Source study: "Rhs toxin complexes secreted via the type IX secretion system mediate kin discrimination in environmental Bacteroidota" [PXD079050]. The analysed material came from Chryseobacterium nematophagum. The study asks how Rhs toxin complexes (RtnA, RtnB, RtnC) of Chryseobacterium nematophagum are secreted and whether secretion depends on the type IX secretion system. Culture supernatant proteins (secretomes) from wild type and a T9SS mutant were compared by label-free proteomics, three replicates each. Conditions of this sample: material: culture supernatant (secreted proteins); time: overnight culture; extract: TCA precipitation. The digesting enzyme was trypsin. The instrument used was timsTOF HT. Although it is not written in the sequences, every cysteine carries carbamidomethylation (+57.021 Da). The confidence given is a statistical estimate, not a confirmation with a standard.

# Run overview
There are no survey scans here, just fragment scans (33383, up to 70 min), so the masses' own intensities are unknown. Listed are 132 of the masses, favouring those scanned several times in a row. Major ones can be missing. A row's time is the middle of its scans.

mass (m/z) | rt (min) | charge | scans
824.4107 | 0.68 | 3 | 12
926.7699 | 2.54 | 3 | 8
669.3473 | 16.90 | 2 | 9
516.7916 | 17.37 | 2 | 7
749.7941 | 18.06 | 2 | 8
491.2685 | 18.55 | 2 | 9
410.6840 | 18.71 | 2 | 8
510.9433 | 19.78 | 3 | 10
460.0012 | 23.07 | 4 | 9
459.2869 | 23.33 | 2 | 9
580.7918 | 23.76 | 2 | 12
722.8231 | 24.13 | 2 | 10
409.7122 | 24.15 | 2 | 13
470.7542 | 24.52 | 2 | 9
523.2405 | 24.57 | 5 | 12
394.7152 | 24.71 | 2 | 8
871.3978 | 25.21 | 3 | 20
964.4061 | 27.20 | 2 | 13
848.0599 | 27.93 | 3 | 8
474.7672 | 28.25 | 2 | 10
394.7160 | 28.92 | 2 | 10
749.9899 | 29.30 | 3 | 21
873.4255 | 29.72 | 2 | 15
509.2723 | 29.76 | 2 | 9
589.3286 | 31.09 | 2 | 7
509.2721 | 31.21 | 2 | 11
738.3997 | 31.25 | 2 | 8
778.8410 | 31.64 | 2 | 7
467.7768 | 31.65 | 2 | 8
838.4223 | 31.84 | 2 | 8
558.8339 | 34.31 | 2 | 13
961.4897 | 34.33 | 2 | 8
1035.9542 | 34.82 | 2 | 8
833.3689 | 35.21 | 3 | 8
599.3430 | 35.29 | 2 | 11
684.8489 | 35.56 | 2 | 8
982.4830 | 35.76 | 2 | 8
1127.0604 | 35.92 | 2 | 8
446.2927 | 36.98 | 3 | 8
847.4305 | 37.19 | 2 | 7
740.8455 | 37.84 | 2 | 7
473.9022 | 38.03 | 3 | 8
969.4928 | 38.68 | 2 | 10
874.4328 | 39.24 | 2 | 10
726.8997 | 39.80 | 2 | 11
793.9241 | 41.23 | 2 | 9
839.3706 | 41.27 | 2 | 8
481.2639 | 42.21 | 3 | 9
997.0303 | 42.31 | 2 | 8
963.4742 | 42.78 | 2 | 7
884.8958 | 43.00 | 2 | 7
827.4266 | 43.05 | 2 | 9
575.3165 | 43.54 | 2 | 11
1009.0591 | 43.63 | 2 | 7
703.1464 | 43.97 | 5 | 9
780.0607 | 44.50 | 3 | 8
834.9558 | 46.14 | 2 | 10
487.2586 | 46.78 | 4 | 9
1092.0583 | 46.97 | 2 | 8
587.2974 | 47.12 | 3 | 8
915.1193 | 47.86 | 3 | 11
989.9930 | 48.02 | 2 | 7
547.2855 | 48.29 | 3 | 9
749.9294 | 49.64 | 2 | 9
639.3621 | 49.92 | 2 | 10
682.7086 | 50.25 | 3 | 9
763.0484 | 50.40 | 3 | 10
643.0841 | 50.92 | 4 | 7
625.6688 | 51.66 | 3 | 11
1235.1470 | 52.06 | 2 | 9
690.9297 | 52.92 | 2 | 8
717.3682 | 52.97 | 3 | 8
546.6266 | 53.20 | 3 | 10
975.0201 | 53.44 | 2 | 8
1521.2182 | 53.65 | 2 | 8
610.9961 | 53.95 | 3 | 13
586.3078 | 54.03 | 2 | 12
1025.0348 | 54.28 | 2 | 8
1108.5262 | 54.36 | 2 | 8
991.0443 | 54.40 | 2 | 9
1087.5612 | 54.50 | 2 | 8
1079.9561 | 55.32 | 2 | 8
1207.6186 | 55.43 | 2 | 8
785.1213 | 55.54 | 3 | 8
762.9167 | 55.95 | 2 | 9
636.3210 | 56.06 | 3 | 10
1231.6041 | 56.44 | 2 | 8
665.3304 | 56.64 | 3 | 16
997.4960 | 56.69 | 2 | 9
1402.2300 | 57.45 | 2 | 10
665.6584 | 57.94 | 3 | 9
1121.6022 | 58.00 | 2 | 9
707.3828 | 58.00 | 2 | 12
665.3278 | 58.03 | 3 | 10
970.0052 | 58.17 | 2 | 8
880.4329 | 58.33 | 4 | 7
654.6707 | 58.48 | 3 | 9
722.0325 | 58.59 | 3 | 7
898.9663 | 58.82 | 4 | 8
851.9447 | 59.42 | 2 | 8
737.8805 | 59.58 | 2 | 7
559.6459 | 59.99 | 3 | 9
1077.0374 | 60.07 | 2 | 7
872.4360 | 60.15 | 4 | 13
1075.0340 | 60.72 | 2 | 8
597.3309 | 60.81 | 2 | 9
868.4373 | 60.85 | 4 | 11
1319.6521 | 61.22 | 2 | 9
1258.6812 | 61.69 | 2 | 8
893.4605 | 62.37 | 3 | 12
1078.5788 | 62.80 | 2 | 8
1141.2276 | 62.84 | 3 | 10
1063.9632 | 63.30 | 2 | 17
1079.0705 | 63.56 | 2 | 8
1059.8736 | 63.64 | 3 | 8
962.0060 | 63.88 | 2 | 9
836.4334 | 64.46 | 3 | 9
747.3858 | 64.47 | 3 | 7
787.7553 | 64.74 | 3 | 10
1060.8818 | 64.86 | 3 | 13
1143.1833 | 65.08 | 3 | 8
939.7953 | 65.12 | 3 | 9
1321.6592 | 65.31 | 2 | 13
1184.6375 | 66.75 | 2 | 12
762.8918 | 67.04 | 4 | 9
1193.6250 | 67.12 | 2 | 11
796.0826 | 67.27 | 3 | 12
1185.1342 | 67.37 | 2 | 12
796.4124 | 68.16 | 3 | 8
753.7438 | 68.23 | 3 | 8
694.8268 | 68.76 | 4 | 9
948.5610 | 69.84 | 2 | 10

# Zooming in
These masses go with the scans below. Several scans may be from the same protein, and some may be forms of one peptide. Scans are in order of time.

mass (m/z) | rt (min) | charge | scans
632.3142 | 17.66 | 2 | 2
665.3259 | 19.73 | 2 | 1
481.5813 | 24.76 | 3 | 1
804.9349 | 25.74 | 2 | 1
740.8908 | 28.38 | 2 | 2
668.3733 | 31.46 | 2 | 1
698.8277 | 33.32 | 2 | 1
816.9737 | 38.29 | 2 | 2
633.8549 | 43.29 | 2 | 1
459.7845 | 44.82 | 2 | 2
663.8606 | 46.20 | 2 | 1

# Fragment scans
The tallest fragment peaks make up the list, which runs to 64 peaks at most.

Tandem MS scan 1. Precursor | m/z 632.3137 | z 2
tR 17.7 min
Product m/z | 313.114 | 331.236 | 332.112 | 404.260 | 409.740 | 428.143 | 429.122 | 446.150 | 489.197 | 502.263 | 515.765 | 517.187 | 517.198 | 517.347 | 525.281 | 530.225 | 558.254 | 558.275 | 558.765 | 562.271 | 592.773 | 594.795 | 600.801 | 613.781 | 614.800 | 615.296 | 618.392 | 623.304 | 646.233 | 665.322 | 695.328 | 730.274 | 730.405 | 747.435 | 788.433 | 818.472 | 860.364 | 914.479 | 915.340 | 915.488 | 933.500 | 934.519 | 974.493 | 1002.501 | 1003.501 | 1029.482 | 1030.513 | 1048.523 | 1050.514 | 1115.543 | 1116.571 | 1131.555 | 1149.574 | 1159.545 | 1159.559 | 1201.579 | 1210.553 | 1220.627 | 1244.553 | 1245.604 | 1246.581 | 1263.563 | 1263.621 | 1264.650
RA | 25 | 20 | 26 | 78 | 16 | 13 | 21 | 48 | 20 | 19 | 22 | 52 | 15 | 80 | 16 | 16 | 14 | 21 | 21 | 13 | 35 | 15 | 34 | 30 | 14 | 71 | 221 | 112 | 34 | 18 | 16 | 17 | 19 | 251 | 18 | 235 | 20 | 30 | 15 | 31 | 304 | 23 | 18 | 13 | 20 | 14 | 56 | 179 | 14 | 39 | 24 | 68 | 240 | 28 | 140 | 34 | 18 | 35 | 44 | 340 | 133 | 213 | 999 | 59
Plausible peptides:
  NTDDAETIKTR (99%)
What each peak is: y3 404.260 | y4 517.347 | y5 618.392 | y6 747.435 | y7 818.472 | y7^2 409.740 | y8 933.500 | y9 1048.523 | y10 1149.574 | b4 446.150 | b5 517.187 | b6 646.233 | b8 860.364 | y6-NH3 730.405 | y8-H2O 915.488 | y9-H2O 1030.513 | y9-H2O^2 515.765 | y10-H2O 1131.555 | b3-H2O 313.114 | b4-H2O 428.143 | b4-NH3 429.122 | a5 489.197 | prec-H2O^2 623.304 | prec 1263.621

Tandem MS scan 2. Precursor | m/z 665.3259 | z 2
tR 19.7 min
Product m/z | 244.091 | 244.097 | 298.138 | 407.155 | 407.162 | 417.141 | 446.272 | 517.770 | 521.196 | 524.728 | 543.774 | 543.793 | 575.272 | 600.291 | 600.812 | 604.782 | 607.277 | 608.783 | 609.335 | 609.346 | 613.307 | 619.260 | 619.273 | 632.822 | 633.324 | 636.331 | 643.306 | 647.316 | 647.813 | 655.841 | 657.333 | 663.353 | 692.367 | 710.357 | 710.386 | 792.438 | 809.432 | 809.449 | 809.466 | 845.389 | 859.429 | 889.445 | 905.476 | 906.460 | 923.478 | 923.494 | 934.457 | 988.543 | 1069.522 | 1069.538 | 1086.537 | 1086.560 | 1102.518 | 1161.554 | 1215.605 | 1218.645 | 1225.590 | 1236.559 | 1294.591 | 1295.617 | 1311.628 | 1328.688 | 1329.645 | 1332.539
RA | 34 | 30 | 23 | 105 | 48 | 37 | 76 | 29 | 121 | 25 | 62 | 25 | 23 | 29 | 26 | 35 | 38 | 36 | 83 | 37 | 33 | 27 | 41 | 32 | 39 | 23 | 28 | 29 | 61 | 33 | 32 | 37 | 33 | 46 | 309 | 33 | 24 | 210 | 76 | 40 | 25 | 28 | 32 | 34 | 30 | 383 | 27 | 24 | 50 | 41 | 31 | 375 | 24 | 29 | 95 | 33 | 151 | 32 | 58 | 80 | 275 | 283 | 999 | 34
Plausible peptides:
  NEYNVTYNGKK (99%)
What each peak is: y4 446.272 | y5 609.335 | y6 710.386 | y7 809.449 | y8 923.494 | y9 1086.560 | y9^2 543.774 | y10 1215.605 | b2 244.091 | b3 407.155 | b4 521.196 | y6-H2O 692.367 | y7-NH3 792.438 | y8-H2O 905.476 | y8-NH3 906.460 | y9-NH3 1069.538 | prec 1329.645

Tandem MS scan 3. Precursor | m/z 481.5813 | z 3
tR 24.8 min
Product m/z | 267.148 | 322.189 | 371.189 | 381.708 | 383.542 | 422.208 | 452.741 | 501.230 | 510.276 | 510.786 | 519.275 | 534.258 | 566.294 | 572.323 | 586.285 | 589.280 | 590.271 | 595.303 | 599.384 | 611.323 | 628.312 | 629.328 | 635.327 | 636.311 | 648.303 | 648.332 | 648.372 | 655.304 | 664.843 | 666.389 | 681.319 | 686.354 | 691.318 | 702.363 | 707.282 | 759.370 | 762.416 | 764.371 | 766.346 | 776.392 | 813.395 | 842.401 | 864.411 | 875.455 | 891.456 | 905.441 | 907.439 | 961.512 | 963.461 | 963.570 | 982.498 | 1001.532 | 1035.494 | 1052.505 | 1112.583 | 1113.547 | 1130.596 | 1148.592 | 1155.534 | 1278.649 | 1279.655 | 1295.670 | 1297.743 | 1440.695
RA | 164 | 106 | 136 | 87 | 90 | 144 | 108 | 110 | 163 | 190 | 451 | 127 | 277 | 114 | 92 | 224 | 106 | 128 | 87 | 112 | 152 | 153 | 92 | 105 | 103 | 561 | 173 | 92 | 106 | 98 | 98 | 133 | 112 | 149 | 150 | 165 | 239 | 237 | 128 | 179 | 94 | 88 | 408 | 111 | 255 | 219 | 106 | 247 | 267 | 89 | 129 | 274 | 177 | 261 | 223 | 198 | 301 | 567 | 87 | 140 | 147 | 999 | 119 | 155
Plausible peptides:
  FFEKENKFEPK (99%)
What each peak is: y5 648.372 | y6 762.416 | y6^2 381.708 | y7 891.456 | y8^2 510.276 | y9 1148.592 | y10 1295.670 | y10^2 648.332 | b5 681.319 | y8-H2O 1001.532 | y9-H2O 1130.596 | y9-NH3^2 566.294 | y10-NH3 1278.649 | b7-H2O 905.441 | b8-H2O 1052.505 | a2 267.148 | internal-EKEN 501.230 | internal-FEKE 534.258 | y10-NH3 iso1 1279.655

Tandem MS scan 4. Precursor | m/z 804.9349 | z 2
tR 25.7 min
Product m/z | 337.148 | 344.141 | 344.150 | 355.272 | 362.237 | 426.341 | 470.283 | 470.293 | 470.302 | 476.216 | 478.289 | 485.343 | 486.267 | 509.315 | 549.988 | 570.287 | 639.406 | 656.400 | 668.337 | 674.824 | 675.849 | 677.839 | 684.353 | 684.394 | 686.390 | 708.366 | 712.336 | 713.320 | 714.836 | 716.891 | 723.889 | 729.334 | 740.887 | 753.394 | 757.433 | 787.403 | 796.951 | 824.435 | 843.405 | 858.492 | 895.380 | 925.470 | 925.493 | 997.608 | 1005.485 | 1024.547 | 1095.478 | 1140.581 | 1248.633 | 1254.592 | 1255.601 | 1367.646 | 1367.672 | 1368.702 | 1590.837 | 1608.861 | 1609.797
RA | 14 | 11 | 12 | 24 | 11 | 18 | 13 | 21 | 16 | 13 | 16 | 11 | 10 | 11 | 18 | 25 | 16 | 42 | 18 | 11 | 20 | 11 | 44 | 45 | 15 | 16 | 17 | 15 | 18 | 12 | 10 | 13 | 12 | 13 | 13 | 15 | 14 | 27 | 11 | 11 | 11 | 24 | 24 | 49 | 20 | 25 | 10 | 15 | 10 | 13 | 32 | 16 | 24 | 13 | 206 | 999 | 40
Plausible peptides:
  KILDDVTANYNSKK (90%)
What each peak is: y3 362.237 | y6 753.394 | y7 824.435 | y8 925.470 | y9 1024.547 | y10^2 570.287 | y11 1254.592 | y12 1367.672 | y12^2 684.353 | y13^2 740.887 | b3 355.272 | b4 470.293 | b6 684.394 | a6 656.400 | prec 1608.861

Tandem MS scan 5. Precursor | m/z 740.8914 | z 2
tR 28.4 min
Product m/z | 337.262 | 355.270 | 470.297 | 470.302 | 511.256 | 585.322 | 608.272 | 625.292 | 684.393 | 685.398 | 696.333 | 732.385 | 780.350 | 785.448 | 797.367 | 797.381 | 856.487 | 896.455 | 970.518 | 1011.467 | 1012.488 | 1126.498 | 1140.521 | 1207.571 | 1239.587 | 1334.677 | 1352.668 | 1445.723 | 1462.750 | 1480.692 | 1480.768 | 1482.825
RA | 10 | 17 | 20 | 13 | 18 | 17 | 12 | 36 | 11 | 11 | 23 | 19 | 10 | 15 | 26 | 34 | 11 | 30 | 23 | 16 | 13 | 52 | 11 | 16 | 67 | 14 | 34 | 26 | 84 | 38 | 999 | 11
Against scan 4, this peptide measures about 128.09 Da lighter. Shared peaks include scan 4's b3, b4 and b6. Shifted by that mass: that scan's y6 to 625.292 (y5 here), y7 to 696.333 (y6 here), y8 to 797.381 (y7 here), y9 to 896.455 (y8 here), y11 to 1126.498 (y10 here).
Plausible peptides:
  KILDDVTANYNSK (99%)
What each peak is: y4 511.256 | y5 625.292 | y6 696.333 | y7 797.381 | y8 896.455 | y9 1011.467 | y10 1126.498 | y11 1239.587 | y12 1352.668 | b3 355.270 | b4 470.297 | b5 585.322 | b6 684.393 | b7 785.448 | b8 856.487 | b9 970.518 | b12 1334.677 | y5-NH3 608.272 | y7-NH3 780.350 | b3-H2O 337.262 | prec-NH3^2 732.385 | prec 1480.768

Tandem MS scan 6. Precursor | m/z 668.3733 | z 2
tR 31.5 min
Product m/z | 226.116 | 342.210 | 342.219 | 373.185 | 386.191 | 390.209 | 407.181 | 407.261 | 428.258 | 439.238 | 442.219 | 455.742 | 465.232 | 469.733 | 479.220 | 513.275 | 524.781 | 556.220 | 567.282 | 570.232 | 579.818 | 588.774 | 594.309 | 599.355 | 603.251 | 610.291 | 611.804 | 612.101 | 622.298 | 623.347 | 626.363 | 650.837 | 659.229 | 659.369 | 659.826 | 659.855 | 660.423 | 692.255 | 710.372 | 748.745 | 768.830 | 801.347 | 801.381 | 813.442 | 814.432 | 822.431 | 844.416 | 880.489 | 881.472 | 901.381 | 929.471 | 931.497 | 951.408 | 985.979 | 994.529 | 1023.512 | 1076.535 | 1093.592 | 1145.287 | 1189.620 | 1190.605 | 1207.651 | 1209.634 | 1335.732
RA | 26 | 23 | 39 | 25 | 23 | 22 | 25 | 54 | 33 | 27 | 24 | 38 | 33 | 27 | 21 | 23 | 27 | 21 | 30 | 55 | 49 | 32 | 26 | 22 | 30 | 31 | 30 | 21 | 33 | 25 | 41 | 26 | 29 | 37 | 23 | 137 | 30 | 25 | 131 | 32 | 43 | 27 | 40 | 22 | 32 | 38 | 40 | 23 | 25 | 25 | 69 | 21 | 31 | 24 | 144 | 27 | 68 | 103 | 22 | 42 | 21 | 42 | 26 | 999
Plausible peptides:
  KNVNGISTDFIK (99%)
What each peak is: y3 407.261 | y5 623.347 | y6 710.372 | y8 880.489 | y9 994.529 | y10 1093.592 | y11 1207.651 | b3 342.210 | b5 513.275 | b6 626.363 | b8 814.432 | b9 929.471 | b9^2 465.232 | b10 1076.535 | b11 1189.620 | y11-NH3 1190.605 | b2-NH3 226.116 | b4-NH3 439.238 | prec-H2O^2 659.369 | prec-NH3^2 659.855 | prec 1335.732

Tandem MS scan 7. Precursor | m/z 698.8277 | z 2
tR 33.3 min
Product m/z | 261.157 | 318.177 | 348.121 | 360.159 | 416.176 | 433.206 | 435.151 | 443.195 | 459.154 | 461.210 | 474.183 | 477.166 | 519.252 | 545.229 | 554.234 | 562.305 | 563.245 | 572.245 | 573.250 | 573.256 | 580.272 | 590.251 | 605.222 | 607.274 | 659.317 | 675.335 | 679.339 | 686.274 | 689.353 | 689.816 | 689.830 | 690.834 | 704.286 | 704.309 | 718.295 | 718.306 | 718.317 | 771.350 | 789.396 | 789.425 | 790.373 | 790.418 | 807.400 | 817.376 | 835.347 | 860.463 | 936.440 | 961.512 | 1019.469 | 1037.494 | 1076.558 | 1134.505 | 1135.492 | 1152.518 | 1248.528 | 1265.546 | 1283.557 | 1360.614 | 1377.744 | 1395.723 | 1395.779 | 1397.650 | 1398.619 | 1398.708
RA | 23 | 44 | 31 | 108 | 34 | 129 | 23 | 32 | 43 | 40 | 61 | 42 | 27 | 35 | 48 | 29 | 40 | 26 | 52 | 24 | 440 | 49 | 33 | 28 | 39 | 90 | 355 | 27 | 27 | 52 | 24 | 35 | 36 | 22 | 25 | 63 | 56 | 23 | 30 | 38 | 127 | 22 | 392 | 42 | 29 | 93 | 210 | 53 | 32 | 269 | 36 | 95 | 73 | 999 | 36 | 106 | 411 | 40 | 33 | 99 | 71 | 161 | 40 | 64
Plausible peptides:
  IMDTEQVFDGNK (99%)
What each peak is: y2 261.157 | y3 318.177 | y4 433.206 | y5 580.272 | y6 679.339 | y7 807.400 | y8 936.440 | y9 1037.494 | y9^2 519.252 | y10 1152.518 | y11 1283.557 | b3 360.159 | b4 461.210 | b5 590.251 | b6 718.306 | b7 817.376 | y4-NH3 416.176 | y5-NH3 563.245 | y7-H2O 789.396 | y7-NH3 790.373 | y9-H2O 1019.469 | y10-H2O 1134.505 | y10-NH3 1135.492 | y11-H2O 1265.546 | b4-H2O 443.195 | b5-H2O 572.245 | prec-H2O^2 689.816 | internal-MDT 348.121 | internal-DTEQ 474.183 | internal-MDTE 477.166

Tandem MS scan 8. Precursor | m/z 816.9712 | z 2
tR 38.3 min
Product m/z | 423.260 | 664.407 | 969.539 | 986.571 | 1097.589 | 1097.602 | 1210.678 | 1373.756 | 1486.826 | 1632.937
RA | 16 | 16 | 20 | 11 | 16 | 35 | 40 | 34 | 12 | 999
Plausible peptides:
  VLRPSSITDQIYIK (90%)
What each peak is: y3 423.260 | y5 664.407 | b9 969.539 | b10 1097.589 | b11 1210.678 | b12 1373.756 | b13 1486.826 | prec 1632.937

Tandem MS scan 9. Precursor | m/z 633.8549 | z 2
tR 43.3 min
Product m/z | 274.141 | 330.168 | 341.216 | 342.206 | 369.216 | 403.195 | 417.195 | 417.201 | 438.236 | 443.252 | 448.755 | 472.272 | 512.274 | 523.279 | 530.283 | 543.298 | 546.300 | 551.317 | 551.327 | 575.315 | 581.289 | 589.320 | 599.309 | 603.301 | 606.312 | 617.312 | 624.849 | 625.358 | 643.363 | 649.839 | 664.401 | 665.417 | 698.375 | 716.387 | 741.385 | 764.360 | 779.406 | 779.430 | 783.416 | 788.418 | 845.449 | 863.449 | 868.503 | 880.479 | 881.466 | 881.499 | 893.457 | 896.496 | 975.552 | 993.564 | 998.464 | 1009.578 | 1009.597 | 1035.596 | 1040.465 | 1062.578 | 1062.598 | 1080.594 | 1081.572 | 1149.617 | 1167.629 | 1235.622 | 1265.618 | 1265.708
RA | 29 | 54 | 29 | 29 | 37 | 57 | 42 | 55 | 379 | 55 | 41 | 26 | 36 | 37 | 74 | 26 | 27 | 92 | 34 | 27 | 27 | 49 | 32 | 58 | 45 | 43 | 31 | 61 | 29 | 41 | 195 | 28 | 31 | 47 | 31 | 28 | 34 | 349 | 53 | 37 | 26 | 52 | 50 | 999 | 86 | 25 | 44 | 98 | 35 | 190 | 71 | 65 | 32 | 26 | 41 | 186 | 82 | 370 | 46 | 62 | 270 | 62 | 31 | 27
Plausible peptides:
  VSSITDLIYQK (99%)
What each peak is: y3 438.236 | y4 551.317 | y5 664.401 | y6 779.430 | y7 880.479 | y8 993.564 | y9 1080.594 | y10 1167.629 | b3 274.141 | b6 603.301 | b7 716.387 | y7-NH3 863.449 | y8-H2O 975.552 | y9-H2O 1062.578 | y10-H2O 1149.617 | y10-H2O^2 575.315 | b4-H2O 369.216 | b7-H2O 698.375 | prec-H2O^2 624.849 | internal-ITD 330.168 | internal-DLI 342.206 | internal-SITD 417.201 | internal-ITDL 443.252

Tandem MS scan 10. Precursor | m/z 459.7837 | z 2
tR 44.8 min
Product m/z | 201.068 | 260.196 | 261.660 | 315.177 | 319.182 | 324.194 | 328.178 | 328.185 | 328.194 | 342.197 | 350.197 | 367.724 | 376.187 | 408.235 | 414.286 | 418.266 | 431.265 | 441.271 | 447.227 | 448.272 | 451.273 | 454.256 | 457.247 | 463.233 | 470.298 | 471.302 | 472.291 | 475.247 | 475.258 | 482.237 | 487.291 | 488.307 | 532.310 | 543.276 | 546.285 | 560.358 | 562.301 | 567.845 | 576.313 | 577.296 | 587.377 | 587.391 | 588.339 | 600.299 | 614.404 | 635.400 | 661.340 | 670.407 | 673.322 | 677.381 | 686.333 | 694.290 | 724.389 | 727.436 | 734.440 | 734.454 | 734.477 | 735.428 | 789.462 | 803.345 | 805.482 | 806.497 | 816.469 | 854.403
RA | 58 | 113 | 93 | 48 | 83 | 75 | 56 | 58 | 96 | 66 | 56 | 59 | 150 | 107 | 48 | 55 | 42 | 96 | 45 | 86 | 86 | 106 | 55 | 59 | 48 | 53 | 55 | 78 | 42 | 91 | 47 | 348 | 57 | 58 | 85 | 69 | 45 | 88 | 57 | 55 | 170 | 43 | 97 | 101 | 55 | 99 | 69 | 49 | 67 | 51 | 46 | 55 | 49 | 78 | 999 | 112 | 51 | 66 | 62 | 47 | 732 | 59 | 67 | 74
Plausible peptides:
  LAFVEVLK (90%)
What each peak is: y2 260.196 | y4 488.307 | y5 587.377 | y6 734.440 | y6^2 367.724 | y7 805.482 | b4 431.265 | y4-H2O 470.298 | prec-NH3^2 451.273 | internal-VEV 328.185 | internal-FVE 376.187 | internal-VEVL 441.271

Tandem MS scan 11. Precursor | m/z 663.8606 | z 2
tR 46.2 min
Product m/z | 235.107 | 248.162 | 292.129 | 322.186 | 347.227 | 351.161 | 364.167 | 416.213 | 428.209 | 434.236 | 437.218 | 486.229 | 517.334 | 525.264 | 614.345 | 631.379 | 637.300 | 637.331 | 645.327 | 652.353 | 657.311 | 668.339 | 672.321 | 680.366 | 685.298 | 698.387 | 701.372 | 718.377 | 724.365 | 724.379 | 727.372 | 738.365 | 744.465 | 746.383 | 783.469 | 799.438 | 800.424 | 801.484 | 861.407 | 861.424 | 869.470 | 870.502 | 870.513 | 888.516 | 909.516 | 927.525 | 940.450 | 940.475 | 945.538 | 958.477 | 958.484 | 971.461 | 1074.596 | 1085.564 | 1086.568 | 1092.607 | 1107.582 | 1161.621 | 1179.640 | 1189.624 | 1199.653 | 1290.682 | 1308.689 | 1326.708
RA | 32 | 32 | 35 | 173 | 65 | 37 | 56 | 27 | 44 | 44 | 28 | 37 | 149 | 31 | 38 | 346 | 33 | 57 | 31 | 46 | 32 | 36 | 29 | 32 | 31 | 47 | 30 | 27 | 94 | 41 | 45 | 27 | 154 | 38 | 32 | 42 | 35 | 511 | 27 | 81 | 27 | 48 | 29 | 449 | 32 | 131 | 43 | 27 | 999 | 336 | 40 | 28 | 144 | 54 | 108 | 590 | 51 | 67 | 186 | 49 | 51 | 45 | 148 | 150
Plausible peptides:
  FSFGSGINGLVTK (99%)
What each peak is: y2 248.162 | y3 347.227 | y5 517.334 | y6 631.379 | y7 744.465 | y8 801.484 | y9 888.516 | y10 945.538 | y11 1092.607 | y12 1179.640 | b2 235.107 | y8-H2O 783.469 | y9-H2O 870.502 | y10-H2O 927.525 | y11-H2O 1074.596 | y12-H2O 1161.621 | b3-H2O 364.167 | prec 1326.708 | internal-SFG 292.129

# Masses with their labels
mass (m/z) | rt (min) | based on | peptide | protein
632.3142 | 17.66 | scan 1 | NTDDAETIKTR | gmk
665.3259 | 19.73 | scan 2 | NEYNVTYNGKK | Outer membrane lipoprotein carrier protein LolA (A0A3M7LB71)
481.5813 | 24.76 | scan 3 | FFEKENKFEPK | DUF1599 domain-containing protein (A0A3M7L7F8)
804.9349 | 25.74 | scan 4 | KILDDVTANYNSKK | Outer membrane lipoprotein carrier protein LolA (A0A3M7LB71)
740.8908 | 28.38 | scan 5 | KILDDVTANYNSK | Outer membrane lipoprotein carrier protein LolA (A0A3M7LB71)
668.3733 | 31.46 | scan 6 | KNVNGISTDFIK | Outer membrane lipoprotein carrier protein LolA (A0A3M7LB71)
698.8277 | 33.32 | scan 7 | IMDTEQVFDGNK | Outer membrane lipoprotein carrier protein LolA (A0A3M7LB71)
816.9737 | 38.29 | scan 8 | VLRPSSITDQIYIK | DUF1599 domain-containing protein (A0A3M7L7F8)
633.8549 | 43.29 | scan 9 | VSSITDLIYQK | DUF1599 domain-containing protein (A0A3M7L7F8)
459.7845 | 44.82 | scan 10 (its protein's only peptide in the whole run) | LAFVEVLK | Type VI secretion system contractile sheath small subunit (A0A3M7L9U4) (rests on one peptide)
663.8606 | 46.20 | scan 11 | FSFGSGINGLVTK | Outer membrane lipoprotein carrier protein LolA (A0A3M7LB71)

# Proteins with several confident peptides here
- Scans 2, 4, 5, 6, 7 and 11: 6 peptides of Outer membrane lipoprotein carrier protein LolA (D1631_10595, A0A3M7LB71). These scans cover residues 32-45, 51-63, 80-91 and 125-146 of its 215 residues.
- Scans 3, 8 and 9: 3 peptides of DUF1599 domain-containing protein (D1632_13850, A0A3M7L7F8). These scans cover residues 32-45, 128-138 and 176-186 of its 188 residues.